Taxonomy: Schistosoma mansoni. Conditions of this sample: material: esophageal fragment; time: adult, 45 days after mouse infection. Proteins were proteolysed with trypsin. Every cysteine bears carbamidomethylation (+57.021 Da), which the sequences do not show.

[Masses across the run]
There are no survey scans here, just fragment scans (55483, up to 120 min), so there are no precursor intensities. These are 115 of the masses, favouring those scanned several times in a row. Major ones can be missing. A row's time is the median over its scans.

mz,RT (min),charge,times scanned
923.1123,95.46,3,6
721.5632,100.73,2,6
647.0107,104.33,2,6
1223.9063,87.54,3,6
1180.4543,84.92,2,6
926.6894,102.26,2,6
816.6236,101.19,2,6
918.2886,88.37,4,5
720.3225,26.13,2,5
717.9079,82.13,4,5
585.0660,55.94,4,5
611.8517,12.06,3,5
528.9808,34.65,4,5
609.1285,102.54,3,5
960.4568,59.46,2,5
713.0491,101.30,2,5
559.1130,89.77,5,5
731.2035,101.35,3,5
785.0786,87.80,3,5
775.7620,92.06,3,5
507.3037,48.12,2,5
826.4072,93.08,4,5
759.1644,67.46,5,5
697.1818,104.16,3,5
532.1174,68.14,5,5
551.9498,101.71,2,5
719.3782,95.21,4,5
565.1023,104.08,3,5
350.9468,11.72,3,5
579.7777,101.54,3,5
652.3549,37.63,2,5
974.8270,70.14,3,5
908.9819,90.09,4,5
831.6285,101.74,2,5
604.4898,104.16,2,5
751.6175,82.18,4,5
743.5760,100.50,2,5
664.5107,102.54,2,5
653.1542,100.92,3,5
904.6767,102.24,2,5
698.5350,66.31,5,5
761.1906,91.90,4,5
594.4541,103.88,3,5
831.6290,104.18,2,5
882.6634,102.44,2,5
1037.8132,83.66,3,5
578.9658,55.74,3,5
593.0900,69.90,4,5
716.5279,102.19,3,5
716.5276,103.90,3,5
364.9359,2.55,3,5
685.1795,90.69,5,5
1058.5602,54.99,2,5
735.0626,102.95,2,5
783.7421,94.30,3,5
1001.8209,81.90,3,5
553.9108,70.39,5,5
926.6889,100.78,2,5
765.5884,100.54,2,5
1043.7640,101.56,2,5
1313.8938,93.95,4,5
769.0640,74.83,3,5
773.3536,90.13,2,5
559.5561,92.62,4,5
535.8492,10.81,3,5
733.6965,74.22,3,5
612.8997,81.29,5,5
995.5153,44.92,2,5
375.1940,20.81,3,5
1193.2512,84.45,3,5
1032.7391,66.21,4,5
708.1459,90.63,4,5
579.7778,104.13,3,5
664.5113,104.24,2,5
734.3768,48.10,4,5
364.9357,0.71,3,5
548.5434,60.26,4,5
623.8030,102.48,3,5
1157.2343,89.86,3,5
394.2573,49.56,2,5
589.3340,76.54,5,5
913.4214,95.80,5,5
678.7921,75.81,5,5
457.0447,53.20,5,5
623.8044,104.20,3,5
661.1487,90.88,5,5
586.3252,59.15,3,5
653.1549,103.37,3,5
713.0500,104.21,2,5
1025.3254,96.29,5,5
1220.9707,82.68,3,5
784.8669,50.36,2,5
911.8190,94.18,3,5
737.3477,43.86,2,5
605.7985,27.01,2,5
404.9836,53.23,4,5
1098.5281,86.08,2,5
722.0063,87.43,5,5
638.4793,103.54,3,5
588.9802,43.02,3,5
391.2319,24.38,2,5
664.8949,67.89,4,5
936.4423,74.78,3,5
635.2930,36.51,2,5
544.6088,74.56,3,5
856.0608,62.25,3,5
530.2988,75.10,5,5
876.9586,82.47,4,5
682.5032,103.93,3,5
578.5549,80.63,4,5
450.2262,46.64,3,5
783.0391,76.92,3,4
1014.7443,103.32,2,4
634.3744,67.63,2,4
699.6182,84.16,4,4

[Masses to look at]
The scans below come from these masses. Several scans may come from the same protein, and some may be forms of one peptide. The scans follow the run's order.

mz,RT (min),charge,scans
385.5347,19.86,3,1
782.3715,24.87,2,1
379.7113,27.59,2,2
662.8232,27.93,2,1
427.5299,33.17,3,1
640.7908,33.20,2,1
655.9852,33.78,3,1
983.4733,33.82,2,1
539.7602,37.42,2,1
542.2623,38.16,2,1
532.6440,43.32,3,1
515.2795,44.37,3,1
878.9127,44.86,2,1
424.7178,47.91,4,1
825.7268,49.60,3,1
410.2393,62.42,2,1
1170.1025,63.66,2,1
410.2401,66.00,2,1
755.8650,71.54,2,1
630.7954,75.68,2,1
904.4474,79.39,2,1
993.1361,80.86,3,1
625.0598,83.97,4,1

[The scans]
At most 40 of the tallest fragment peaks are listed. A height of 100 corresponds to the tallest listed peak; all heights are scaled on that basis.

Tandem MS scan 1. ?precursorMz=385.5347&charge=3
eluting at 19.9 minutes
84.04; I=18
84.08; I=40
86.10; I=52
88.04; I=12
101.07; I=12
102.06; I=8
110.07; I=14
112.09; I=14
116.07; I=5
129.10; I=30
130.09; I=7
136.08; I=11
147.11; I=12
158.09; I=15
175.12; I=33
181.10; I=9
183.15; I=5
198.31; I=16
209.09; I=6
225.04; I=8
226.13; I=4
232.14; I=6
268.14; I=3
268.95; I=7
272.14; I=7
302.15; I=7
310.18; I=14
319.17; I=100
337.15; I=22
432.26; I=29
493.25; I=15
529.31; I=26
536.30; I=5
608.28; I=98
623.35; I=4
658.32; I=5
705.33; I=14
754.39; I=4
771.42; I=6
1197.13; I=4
Peptide candidates:
1) EPQRDPISGR, 0.99
Source protein: CLASP_N domain-containing protein (A0A3Q0KPP7)
Fragment assignments: 319.17 is y3; 608.28 is b5-H2O; 86.10 is imm. L/I; 175.12 is y1; 432.26 is y4; 529.31 is y5; 337.15 is b3-H2O; 84.04 is imm. E-H2O; 493.25 is b4-H2O; 158.09 is y1-NH3; 112.09 is imm. R-NH3; 705.33 is b6-H2O; 101.07 is imm. Q; 88.04 is imm. D; 102.06 is a1; 302.15 is y3-NH3; 272.14 is int RD; 209.09 is b2-H2O; 232.14 is y2

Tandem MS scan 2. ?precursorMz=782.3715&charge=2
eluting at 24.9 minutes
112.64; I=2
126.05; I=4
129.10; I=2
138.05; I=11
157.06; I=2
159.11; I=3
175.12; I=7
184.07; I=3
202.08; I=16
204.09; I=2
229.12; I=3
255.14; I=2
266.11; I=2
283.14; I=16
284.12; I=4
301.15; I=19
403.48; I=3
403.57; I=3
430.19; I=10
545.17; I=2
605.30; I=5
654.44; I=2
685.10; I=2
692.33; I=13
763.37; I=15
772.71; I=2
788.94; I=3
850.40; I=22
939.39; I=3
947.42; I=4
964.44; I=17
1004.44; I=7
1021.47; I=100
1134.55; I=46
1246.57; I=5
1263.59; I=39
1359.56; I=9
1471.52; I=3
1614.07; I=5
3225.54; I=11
Peptide candidates:
1) NSVELGNSASTNGGTR, 0.99
Source protein: Ras-related protein Rab-14 (C4PY91)
Fragment assignments: 1021.47 is y11; 1134.55 is y12; 1263.59 is y13; 850.40 is y9; 301.15 is b3; 964.44 is y10; 202.08 is b2; 283.14 is b3-H2O; 763.37 is y8; 692.33 is y7; 430.19 is b4; 1004.44 is y11-NH3; 175.12 is y1; 1246.57 is y13-NH3; 605.30 is y6; 947.42 is y10-NH3; 284.12 is b3-NH3; 184.07 is b2-H2O; 229.12 is int VE

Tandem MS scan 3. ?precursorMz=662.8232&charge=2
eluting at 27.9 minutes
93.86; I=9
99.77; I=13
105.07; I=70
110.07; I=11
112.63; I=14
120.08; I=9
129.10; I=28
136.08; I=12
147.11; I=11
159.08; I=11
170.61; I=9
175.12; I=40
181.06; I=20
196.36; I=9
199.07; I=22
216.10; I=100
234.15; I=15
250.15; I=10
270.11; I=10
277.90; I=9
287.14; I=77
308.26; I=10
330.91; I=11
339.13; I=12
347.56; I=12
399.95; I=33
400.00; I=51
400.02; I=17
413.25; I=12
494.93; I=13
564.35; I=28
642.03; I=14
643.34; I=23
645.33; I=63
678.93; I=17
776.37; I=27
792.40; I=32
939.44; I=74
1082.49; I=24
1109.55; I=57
Peptide candidates:
1) SQAVYNAEEVSK, 0.99
Source protein: FERM domain-containing protein (A0A5K4F1E6)
Fragment assignments: 216.10 is b2; 287.14 is b3; 939.44 is y8; 1109.55 is y10; 129.10 is y1-H2O; 776.37 is y7; 199.07 is b2-NH3; 234.15 is y2; 136.08 is imm. Y; 147.11 is y1; 270.11 is b3-NH3

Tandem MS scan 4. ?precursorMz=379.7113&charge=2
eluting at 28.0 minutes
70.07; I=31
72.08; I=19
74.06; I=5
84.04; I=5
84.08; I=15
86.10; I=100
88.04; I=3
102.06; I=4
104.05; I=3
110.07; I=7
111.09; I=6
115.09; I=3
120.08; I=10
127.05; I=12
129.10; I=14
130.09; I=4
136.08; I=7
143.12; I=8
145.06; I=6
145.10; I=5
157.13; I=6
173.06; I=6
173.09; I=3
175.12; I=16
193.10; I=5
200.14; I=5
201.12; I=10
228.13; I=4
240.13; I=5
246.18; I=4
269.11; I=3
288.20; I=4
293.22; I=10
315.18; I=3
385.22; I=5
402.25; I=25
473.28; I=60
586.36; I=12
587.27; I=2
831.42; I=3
Peptide candidates:
1) GDLANIR, 0.99
Source protein: Dynactin subunit 5 (G4V9T4)
Fragment assignments: 86.10 is imm. L/I; 473.28 is y4; 402.25 is y3; 175.12 is y1; 586.36 is y5; 173.06 is b2; 145.06 is a2; 385.22 is y3-NH3; 200.14 is int NI-CO; 228.13 is int NI; 288.20 is y2; 88.04 is imm. D

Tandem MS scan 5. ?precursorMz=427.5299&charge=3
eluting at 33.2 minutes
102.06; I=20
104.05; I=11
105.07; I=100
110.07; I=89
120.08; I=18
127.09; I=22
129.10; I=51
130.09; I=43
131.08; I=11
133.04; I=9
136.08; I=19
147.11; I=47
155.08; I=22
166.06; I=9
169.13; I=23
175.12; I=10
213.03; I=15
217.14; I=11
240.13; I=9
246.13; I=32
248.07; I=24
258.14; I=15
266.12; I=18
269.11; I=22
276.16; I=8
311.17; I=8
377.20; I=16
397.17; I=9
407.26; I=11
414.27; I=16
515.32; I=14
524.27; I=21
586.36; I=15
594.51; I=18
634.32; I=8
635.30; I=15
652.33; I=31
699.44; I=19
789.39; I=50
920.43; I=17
Peptide candidates:
1) SCLMHQFTEK, 0.99
Source protein: Ras-related protein Rab-14 (C4PY91)
Fragment assignments: 110.07 is imm. H; 129.10 is y1-H2O; 789.39 is y6; 147.11 is y1; 130.09 is y1-NH3; 652.33 is y5; 248.07 is b2; 269.11 is int MH; 524.27 is y4; 102.06 is imm. E; 120.08 is imm. F; 266.12 is int HQ; 920.43 is y7; 377.20 is y3; 635.30 is y5-NH3; 258.14 is y2-H2O; 104.05 is imm. M; 133.04 is imm. C(cam); 397.17 is int MHQ; 276.16 is y2; 634.32 is y5-H2O

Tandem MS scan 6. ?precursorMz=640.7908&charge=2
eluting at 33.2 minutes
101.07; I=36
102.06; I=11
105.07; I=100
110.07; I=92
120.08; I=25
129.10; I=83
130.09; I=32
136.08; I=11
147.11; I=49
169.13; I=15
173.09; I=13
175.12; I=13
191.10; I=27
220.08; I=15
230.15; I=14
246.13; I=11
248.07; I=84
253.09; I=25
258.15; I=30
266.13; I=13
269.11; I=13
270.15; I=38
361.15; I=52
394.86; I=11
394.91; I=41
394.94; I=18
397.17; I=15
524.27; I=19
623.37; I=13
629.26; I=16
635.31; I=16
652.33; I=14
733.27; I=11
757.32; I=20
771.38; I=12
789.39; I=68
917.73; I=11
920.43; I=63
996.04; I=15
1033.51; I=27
Same neutral mass as scan 5, at another charge and at about the same time. The peaks in common include that scan's b2, y1, y4, y5, y6 and y7.
Peptide candidates:
1) SCLMHQFTEK, 0.99
Source protein: Ras-related protein Rab-14 (C4PY91)
Fragment assignments: 110.07 is imm. H; 248.07 is b2; 129.10 is y1-H2O; 789.39 is y6; 920.43 is y7; 361.15 is b3; 147.11 is y1; 101.07 is imm. Q; 130.09 is y1-NH3; 258.15 is y2-H2O; 1033.51 is y8; 120.08 is imm. F; 757.32 is b6; 524.27 is y4; 635.31 is y5-NH3; 629.26 is b5; 397.17 is int MHQ; 220.08 is a2; 652.33 is y5; 269.11 is int MH; 266.13 is int HQ; 771.38 is y6-H2O; 102.06 is imm. E

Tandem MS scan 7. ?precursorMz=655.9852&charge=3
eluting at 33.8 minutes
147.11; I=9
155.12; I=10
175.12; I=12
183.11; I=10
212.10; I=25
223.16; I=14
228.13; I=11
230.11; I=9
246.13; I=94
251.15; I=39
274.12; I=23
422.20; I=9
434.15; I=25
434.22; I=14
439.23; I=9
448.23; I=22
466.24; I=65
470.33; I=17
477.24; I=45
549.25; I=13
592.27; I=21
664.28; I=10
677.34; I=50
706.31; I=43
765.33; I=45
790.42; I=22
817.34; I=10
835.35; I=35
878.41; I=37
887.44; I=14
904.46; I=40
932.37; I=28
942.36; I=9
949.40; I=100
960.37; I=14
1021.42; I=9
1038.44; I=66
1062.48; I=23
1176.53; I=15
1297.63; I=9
Peptide candidates:
1) HLSQPNLNINENDSTNR, 0.99
Source protein: CLASP_N domain-containing protein (A0A3Q0KPP7)
Fragment assignments: 949.40 is y8; 466.24 is b4; 677.34 is b6; 477.24 is y4; 706.31 is y6; 904.46 is b8; 251.15 is b2; 835.35 is y7; 932.37 is y8-NH3; 212.10 is int PN; 1062.48 is y9; 448.23 is b4-H2O; 790.42 is b7; 592.27 is y5; 1176.53 is y10; 887.44 is b8-NH3; 223.16 is a2; 175.12 is y1; 228.13 is int NL; 817.34 is y7-H2O; 439.23 is int PNLN

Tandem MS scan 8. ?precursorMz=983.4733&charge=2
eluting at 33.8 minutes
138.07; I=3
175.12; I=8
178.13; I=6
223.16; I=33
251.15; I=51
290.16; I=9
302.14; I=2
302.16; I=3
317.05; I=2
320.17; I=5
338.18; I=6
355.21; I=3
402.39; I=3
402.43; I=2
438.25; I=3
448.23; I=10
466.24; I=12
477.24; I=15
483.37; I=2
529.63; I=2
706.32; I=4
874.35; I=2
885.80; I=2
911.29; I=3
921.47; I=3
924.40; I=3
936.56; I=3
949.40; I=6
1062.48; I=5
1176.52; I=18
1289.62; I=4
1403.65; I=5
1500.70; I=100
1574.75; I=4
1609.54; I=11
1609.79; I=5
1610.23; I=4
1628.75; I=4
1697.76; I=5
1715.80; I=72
The same neutral mass as scan 7, in a different charge state and at about the same time. Shared peaks include that scan's b2, b4, y1, y4, y6, y8, y9 and y10.
Peptide candidates:
1) HLSQPNLNINENDSTNR, 0.99
Source protein: CLASP_N domain-containing protein (A0A3Q0KPP7)
Fragment assignments: 1500.70 is y13; 1715.80 is y15; 251.15 is b2; 223.16 is a2; 1176.52 is y10; 477.24 is y4; 466.24 is b4; 448.23 is b4-H2O; 175.12 is y1; 338.18 is b3; 949.40 is y8; 1697.76 is y15-H2O; 320.17 is b3-H2O; 1403.65 is y12; 1062.48 is y9; 706.32 is y6; 1289.62 is y11; 1628.75 is y14; 438.25 is a4

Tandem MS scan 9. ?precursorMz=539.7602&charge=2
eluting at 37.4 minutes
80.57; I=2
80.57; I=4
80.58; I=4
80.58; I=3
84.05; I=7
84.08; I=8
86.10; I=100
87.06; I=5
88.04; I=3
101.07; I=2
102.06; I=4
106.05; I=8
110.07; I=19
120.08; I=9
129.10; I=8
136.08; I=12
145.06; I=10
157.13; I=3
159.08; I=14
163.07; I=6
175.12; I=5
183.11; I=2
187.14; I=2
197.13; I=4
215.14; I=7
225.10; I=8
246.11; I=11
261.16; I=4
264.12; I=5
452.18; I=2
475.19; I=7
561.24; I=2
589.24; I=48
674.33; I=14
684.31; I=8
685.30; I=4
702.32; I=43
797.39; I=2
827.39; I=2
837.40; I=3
Peptide candidates:
1) HSSYNIITGS, 0.99
Source protein: CLASP_N domain-containing protein (A0A3Q0KPP7)
Fragment assignments: 86.10 is imm. L/I; 589.24 is b5; 702.32 is b6; 110.07 is imm. H; 159.08 is int TG; 674.33 is a6; 136.08 is imm. Y; 246.11 is y3-H2O; 145.06 is y2-H2O; 106.05 is y1; 225.10 is b2; 684.31 is b6-H2O; 475.19 is b4; 215.14 is int IT; 163.07 is y2; 87.06 is imm. N; 264.12 is y3; 197.13 is int IT-H2O; 88.04 is y1-H2O; 837.40 is y8-NH3; 561.24 is a5; 797.39 is b7-H2O; 452.18 is int SSYN; 187.14 is int IT-CO

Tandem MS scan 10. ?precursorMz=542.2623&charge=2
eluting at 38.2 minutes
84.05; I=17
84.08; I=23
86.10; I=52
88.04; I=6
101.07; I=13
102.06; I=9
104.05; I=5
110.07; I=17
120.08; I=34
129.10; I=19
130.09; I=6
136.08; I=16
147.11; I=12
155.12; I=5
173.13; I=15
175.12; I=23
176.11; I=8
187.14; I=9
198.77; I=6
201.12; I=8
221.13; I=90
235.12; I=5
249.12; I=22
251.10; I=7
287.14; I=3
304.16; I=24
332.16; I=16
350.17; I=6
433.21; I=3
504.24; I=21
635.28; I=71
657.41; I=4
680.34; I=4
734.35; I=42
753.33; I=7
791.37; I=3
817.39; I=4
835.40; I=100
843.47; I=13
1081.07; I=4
Peptide candidates:
1) TFTVMAEER, 0.99
Source protein: CLASP_N domain-containing protein (A0A3Q0KPP7)
Fragment assignments: 835.40 is y7; 221.13 is a2; 635.28 is y5; 734.35 is y6; 120.08 is imm. F; 304.16 is y2; 175.12 is y1; 249.12 is b2; 504.24 is y4; 84.05 is imm. E-H2O; 332.16 is b3-H2O; 173.13 is int TV-CO; 102.06 is imm. E; 201.12 is int TV; 350.17 is b3; 104.05 is imm. M; 817.39 is y7-H2O; 433.21 is y3; 287.14 is y2-NH3

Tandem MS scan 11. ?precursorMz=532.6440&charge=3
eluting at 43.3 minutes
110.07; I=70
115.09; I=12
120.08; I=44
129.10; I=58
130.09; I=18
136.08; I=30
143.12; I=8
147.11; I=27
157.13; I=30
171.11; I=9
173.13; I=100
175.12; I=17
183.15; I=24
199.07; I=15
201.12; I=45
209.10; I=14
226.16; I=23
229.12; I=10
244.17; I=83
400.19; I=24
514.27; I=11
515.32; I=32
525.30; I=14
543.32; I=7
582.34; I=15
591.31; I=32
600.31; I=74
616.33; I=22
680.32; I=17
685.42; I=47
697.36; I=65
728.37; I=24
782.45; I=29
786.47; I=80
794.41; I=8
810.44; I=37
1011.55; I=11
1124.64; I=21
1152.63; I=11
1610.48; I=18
Peptide candidates:
1) TVQRDPITGLGTLPK, 0.99
Source protein: CLASP_N domain-containing protein (A0A3Q0KPP7)
Fragment assignments: 173.13 is a2; 244.17 is y2; 786.47 is y8; 600.31 is b5; 697.36 is b6; 129.10 is y1-H2O; 685.42 is y7; 201.12 is b2; 810.44 is b7; 515.32 is y5; 782.45 is a7; 147.11 is y1; 400.19 is int QRD; 226.16 is y2-H2O; 130.09 is y1-NH3; 171.11 is int GL; 143.12 is int GL-CO

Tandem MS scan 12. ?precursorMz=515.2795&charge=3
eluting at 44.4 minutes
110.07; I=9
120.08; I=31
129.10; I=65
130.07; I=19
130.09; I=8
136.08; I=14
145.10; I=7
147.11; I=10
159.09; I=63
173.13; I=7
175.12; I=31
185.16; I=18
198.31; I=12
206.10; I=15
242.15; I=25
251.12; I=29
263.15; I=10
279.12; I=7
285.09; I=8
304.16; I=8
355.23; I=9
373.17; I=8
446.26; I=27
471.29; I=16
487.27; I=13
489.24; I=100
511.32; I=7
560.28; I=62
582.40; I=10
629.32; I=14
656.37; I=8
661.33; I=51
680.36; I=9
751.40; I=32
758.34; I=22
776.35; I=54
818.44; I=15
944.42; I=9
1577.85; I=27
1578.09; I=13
Peptide candidates:
1) VKIQIWDTAGQER, 0.50
2) VKLQIWDTAGQER, 0.50
Mass alone cannot separate the I and L versions.
Source protein: Ras-related protein Rab-14 (C4PY91)
Fragment assignments for the leading candidate: 489.24 is y4; 159.09 is imm. W; 560.28 is y5; 776.35 is y7; 661.33 is y6; 175.12 is y1; 242.15 is int IQ; 758.34 is y7-H2O; 582.40 is b5; 355.23 is int IQI; 944.42 is y8-H2O; 304.16 is y2

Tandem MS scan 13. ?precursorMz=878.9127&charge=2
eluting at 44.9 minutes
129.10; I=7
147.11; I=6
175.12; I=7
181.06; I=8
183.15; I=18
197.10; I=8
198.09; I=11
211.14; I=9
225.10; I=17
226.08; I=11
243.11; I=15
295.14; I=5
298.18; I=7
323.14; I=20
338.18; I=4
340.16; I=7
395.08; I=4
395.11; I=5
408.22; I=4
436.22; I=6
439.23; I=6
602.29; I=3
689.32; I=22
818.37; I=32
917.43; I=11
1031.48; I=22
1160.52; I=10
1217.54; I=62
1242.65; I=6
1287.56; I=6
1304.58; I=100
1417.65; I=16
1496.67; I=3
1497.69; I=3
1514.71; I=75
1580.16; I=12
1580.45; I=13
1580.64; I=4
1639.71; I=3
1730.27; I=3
Peptide candidates:
1) QNPLSGENVESYTYR, 0.99
Source protein: CLASP_N domain-containing protein (A0A3Q0KPP7)
Fragment assignments: 1304.58 is y11; 1514.71 is y13; 1217.54 is y10; 818.37 is y6; 689.32 is y5; 1031.48 is y8; 323.14 is b3-NH3; 183.15 is int PL-CO; 225.10 is b2-H2O; 1417.65 is y12; 243.11 is b2; 917.43 is y7; 226.08 is b2-NH3; 1160.52 is y9; 211.14 is int PL; 340.16 is b3; 298.18 is int PLS; 175.12 is y1; 1287.56 is y11-NH3; 436.22 is b4-NH3; 439.23 is y3; 338.18 is y2; 1497.69 is y13-NH3; 602.29 is y4

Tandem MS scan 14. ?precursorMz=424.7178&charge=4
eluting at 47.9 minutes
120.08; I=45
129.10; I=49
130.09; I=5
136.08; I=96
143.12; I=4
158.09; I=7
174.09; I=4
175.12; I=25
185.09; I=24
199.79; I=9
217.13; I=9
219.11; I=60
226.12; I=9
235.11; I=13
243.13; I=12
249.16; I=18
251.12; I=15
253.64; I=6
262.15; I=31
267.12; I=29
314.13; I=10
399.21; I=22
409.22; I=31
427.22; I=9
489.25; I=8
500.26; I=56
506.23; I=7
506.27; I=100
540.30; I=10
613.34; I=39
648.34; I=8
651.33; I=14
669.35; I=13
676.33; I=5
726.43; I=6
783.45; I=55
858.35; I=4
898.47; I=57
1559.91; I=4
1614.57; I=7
Peptide candidates:
1) IYMFDKDGLLTHSR, 0.99
Source protein: Malic enzyme (A0A3Q0KLC0)
Fragment assignments: 136.08 is imm. Y; 898.47 is y8; 500.26 is y4; 783.45 is y7; 120.08 is imm. F; 613.34 is y5; 262.15 is y2; 175.12 is y1; 399.21 is y3; 249.16 is a2; 158.09 is y1-NH3; 726.43 is y6

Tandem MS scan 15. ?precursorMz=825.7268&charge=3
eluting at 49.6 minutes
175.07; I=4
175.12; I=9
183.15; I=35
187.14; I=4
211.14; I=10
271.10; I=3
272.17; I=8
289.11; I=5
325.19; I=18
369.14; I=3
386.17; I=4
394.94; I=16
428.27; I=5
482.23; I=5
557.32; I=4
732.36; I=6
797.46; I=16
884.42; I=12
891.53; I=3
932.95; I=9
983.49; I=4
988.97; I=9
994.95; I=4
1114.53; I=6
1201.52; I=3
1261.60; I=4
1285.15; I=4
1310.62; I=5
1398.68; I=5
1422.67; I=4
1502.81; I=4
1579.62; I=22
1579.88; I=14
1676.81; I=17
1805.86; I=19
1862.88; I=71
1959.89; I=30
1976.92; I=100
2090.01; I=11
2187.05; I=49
Peptide candidates:
1) SSNPLNGENVNAFMVSQEERPR, 0.99
Source protein: CLASP_N domain-containing protein (A0A3Q0KPP7)
Fragment assignments: 1976.92 is y17; 1862.88 is y16; 2187.05 is y19; 183.15 is int PL-CO; 1959.89 is y17-NH3; 1805.86 is y15; 325.19 is int NPL; 1676.81 is y14; 884.42 is y7-NH3; 2090.01 is y18; 211.14 is int PL; 175.12 is y1; 988.97 is y17++; 272.17 is y2; 732.36 is y12++; 1114.53 is y9-NH3; 289.11 is b3; 428.27 is y3; 482.23 is b5-NH3; 1261.60 is y10-NH3; 983.49 is y8-NH3; 557.32 is y4; 386.17 is b4; 175.07 is b2; 369.14 is b4-NH3; 271.10 is b3-H2O

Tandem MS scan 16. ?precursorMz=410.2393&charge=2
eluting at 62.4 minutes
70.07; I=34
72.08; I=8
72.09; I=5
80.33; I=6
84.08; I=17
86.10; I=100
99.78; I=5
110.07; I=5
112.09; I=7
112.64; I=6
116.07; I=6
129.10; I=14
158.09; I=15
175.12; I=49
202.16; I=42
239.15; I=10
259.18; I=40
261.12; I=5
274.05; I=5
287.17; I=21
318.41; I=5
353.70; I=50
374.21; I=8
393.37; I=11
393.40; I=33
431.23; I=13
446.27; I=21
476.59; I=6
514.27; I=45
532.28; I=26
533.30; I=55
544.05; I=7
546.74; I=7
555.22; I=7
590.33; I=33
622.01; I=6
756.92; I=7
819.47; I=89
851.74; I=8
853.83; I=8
Peptide candidates:
1) AKSSTGIR, 0.90
Source protein: CLASP_N domain-containing protein (A0A3Q0KPP7)
Fragment assignments: 86.10 is imm. L/I; 819.47 is precursor; 533.30 is y5; 175.12 is y1; 514.27 is b6-H2O; 259.18 is a3; 532.28 is b6; 446.27 is y4; 287.17 is b3; 84.08 is imm. K-NH3; 158.09 is y1-NH3; 374.21 is b4; 112.09 is imm. R-NH3

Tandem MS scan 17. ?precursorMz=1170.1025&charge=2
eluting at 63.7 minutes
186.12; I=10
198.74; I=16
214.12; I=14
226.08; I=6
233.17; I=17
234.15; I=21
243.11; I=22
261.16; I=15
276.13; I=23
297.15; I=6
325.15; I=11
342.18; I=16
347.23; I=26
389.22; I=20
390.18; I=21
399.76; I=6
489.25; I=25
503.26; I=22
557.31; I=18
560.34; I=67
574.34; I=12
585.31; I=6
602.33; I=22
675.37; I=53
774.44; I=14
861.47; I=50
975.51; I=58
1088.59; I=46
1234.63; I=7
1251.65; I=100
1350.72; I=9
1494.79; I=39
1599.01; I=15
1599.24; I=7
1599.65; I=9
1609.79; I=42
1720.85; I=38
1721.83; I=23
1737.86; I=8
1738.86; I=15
Peptide candidates:
1) IFQNVQDGSVYLNSVDGGVLSK, 0.99
Source protein: Ras-related protein Rab-14 (C4PY91)
Fragment assignments: 1251.65 is y12; 560.34 is y6; 975.51 is y10; 675.37 is y7; 861.47 is y9; 1088.59 is y11; 1609.79 is y16; 1494.79 is y15; 1720.85 is y17-NH3; 347.23 is y3; 489.25 is int FQNV; 276.13 is int FQ; 503.26 is b4; 602.33 is b5; 243.11 is int QN; 234.15 is y2; 390.18 is int FQN; 389.22 is b3; 233.17 is a2; 342.18 is int QNV; 261.16 is b2; 1738.86 is y17 13C; 774.44 is y8; 214.12 is int NV; 574.34 is a5; 186.12 is int NV-CO; 1350.72 is y13; 1737.86 is y17; 1234.63 is y12-NH3; 585.31 is b5-NH3

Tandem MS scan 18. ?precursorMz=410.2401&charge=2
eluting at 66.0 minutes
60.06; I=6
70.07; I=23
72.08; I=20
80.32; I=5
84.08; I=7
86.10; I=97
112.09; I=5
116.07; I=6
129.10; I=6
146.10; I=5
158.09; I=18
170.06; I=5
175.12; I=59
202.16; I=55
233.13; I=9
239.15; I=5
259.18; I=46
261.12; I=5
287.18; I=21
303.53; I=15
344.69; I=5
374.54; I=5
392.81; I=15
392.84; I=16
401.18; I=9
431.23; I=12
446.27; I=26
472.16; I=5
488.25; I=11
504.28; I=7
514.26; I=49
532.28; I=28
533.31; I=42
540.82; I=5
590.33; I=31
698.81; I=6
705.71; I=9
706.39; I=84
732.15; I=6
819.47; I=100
Same precursor as scan 16, but 4 min later. Recurring here: scan 16's b3, b6, y1, y4 and y5.
Peptide candidates:
1) AKSSTGIR, 0.90
Source protein: CLASP_N domain-containing protein (A0A3Q0KPP7)
Fragment assignments: 819.47 is precursor; 86.10 is imm. L/I; 175.12 is y1; 514.26 is b6-H2O; 259.18 is a3; 533.31 is y5; 532.28 is b6; 446.27 is y4; 287.18 is b3; 158.09 is y1-NH3; 84.08 is imm. K-NH3; 504.28 is a6; 112.09 is imm. R-NH3

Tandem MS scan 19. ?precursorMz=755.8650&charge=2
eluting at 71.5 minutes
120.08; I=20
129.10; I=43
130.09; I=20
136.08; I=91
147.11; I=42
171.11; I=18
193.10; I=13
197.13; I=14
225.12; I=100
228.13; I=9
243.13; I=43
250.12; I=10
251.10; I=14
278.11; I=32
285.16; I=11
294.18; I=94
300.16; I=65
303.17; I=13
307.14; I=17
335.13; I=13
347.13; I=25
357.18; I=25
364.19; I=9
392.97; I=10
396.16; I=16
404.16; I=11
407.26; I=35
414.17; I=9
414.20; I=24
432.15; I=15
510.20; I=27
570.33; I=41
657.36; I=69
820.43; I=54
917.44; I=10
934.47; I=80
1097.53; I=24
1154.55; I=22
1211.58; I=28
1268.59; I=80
Peptide candidates:
1) (+42.01)-SIGGGYNYSYIFK, 0.99
Source protein: Ras-related protein Rab-14 (C4PY91)
Fragment assignments: 225.12 is b2-H2O; 294.18 is y2; 136.08 is imm. Y; 934.47 is y7; 1268.59 is y11; 657.36 is y5; 300.16 is b3; 820.43 is y6; 243.13 is b2; 129.10 is y1-H2O; 147.11 is y1; 570.33 is y4; 407.26 is y3; 278.11 is int YN; 1211.58 is y10; 357.18 is b4; 1097.53 is y8; 414.20 is b5; 1154.55 is y9; 130.09 is y1-NH3; 120.08 is imm. F; 171.11 is int IG; 396.16 is int YSY-H2O; 251.10 is int YS; 335.13 is int GYN; 285.16 is int IGGG; 250.12 is int YN-CO; 917.44 is y7-NH3; 414.17 is int YSY; 228.13 is int IGG; 364.19 is int SYI

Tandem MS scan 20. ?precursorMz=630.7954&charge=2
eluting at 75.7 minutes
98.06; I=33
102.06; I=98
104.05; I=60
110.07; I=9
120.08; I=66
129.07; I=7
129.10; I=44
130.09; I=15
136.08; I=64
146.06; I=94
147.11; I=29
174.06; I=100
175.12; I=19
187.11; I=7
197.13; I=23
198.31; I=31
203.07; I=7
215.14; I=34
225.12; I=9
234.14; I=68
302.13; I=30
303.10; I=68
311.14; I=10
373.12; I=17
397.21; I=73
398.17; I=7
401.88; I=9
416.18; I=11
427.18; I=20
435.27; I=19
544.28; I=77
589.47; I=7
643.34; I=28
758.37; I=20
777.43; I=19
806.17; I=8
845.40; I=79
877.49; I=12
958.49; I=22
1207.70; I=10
Peptide candidates:
1) (+42.01)-MELSDVFYSK, 0.99
Source protein: Dynactin subunit 5 (G4V9T4)
Fragment assignments: 174.06 is b1; 102.06 is imm. E; 146.06 is a1; 845.40 is y7; 544.28 is y4; 397.21 is y3; 303.10 is b2; 234.14 is y2; 120.08 is imm. F; 136.08 is imm. Y; 104.05 is imm. M; 129.10 is y1-H2O; 302.13 is int SDV; 147.11 is y1; 643.34 is y5; 958.49 is y8; 758.37 is y6; 130.09 is y1-NH3; 416.18 is b3; 311.14 is int FY; 203.07 is int SD; 398.17 is b3-H2O

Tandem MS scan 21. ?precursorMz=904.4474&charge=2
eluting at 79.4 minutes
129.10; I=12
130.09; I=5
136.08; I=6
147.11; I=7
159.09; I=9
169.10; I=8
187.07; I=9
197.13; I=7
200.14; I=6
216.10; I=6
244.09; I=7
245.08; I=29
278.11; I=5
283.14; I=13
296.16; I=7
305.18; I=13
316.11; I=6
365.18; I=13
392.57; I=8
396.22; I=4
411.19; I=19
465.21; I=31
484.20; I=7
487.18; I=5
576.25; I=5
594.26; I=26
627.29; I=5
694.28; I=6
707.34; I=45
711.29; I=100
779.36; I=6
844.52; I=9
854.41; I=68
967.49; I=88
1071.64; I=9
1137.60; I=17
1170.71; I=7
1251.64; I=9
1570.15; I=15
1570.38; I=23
Peptide candidates:
1) QLADENGLLFLECSAK, 0.99
Source protein: Ras-related protein Rab-14 (C4PY91)
Fragment assignments: 711.29 is b7-NH3; 967.49 is y8; 854.41 is y7; 707.34 is y6; 465.21 is y4; 245.08 is int DE; 594.26 is y5; 411.19 is b4-NH3; 1137.60 is y10; 305.18 is y3; 129.10 is y1-H2O; 187.07 is int AD; 1251.64 is y11; 147.11 is y1; 296.16 is b3-NH3; 244.09 is int EN; 316.11 is int ADE; 216.10 is int EN-CO; 200.14 is y2-H2O; 576.25 is y5-H2O; 130.09 is y1-NH3

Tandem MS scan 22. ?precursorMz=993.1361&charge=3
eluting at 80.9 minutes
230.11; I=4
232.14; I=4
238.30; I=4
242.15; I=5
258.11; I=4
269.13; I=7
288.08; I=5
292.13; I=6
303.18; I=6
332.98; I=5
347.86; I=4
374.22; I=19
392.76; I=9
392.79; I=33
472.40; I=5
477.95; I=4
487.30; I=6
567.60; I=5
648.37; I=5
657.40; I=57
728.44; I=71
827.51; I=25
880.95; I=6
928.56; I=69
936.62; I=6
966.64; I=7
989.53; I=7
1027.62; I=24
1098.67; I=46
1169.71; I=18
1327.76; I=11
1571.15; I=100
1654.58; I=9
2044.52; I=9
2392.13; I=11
Peptide candidates:
1) YQDSYCTFNDDIQGTAAVTVAGLLAAGR, 0.90
Source protein: Malic enzyme (A0A3Q0KLC0)
Fragment assignments: 728.44 is y8; 928.56 is y10; 657.40 is y7; 1098.67 is y12; 827.51 is y9; 1027.62 is y11; 374.22 is y4; 1169.71 is y13; 1327.76 is y15; 487.30 is y5; 292.13 is b2; 303.18 is y3; 242.15 is int IQ; 230.11 is int GTA; 232.14 is y2

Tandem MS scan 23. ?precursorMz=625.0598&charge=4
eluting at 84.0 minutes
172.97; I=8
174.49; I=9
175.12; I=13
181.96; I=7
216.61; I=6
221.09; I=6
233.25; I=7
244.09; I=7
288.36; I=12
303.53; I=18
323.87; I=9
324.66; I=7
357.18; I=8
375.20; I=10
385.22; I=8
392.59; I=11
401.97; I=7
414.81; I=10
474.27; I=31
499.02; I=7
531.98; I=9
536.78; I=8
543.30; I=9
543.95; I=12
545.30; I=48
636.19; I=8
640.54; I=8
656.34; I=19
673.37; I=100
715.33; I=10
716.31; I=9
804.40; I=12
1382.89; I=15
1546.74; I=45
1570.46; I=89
Peptide candidates:
1) IRDERYDELIENFMQAVAER, 0.90
Source protein: Malic enzyme (A0A3Q0KLC0)
Fragment assignments: 673.37 is y6; 545.30 is y5; 1546.74 is b12; 474.27 is y4; 656.34 is y6-NH3; 175.12 is y1; 804.40 is y7; 375.20 is y3; 357.18 is int IEN; 385.22 is b3; 244.09 is int EN

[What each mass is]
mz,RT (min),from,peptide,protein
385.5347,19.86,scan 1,EPQRDPISGR,CLASP_N domain-containing protein (A0A3Q0KPP7)
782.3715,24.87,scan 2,NSVELGNSASTNGGTR,Ras-related protein Rab-14 (C4PY91)
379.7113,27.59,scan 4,GDLANIR,Dynactin subunit 5 (G4V9T4)
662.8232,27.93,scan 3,SQAVYNAEEVSK,FERM domain-containing protein (A0A5K4F1E6)
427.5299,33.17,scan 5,SCLMHQFTEK,Ras-related protein Rab-14 (C4PY91)
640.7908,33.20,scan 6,SCLMHQFTEK,Ras-related protein Rab-14 (C4PY91)
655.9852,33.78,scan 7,HLSQPNLNINENDSTNR,CLASP_N domain-containing protein (A0A3Q0KPP7)
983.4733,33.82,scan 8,HLSQPNLNINENDSTNR,CLASP_N domain-containing protein (A0A3Q0KPP7)
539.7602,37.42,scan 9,HSSYNIITGS,CLASP_N domain-containing protein (A0A3Q0KPP7)
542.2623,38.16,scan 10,TFTVMAEER,CLASP_N domain-containing protein (A0A3Q0KPP7)
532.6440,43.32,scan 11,TVQRDPITGLGTLPK,CLASP_N domain-containing protein (A0A3Q0KPP7)
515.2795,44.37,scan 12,VKIQIWDTAGQER (I or L uncertain),Ras-related protein Rab-14 (C4PY91)
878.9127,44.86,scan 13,QNPLSGENVESYTYR,CLASP_N domain-containing protein (A0A3Q0KPP7)
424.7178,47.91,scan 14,IYMFDKDGLLTHSR,Malic enzyme (A0A3Q0KLC0)
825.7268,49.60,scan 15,SSNPLNGENVNAFMVSQEERPR,CLASP_N domain-containing protein (A0A3Q0KPP7)
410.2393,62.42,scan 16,AKSSTGIR,CLASP_N domain-containing protein (A0A3Q0KPP7)
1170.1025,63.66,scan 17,IFQNVQDGSVYLNSVDGGVLSK,Ras-related protein Rab-14 (C4PY91)
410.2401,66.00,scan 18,AKSSTGIR,CLASP_N domain-containing protein (A0A3Q0KPP7)
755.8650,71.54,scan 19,(+42.01)-SIGGGYNYSYIFK,Ras-related protein Rab-14 (C4PY91)
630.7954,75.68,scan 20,(+42.01)-MELSDVFYSK,Dynactin subunit 5 (G4V9T4)
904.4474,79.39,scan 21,QLADENGLLFLECSAK,Ras-related protein Rab-14 (C4PY91)
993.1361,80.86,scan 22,YQDSYCTFNDDIQGTAAVTVAGLLAAGR,Malic enzyme (A0A3Q0KLC0)
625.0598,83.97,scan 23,IRDERYDELIENFMQAVAER,Malic enzyme (A0A3Q0KLC0)

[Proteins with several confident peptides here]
- Scans 1, 7, 8, 9, 10, 11, 13, 15, 16 and 18: 8 peptides of CLASP_N domain-containing protein (A0A3Q0KPP7). These scans cover residues 47-61, 138-147, 168-175, 186-194, 268-289, 326-340, 375-391 and 435-444 of its 444 residues.
- Scans 2, 5, 6, 12, 17, 19 and 21: 6 peptides of Ras-related protein Rab-14 (C4PY91). These scans cover residues 2-14, 26-35, 61-73, 142-157, 173-194 and 204-219 of its 225 residues.
- Scans 4 and 20: 2 peptides of Dynactin subunit 5 (G4V9T4). These scans cover residues 1-10 and 50-56 of its 186 residues.
- Scans 14, 22 and 23: 3 peptides of Malic enzyme (A0A3Q0KLC0). These scans cover residues 245-264, 288-315 and 360-373 of its 603 residues.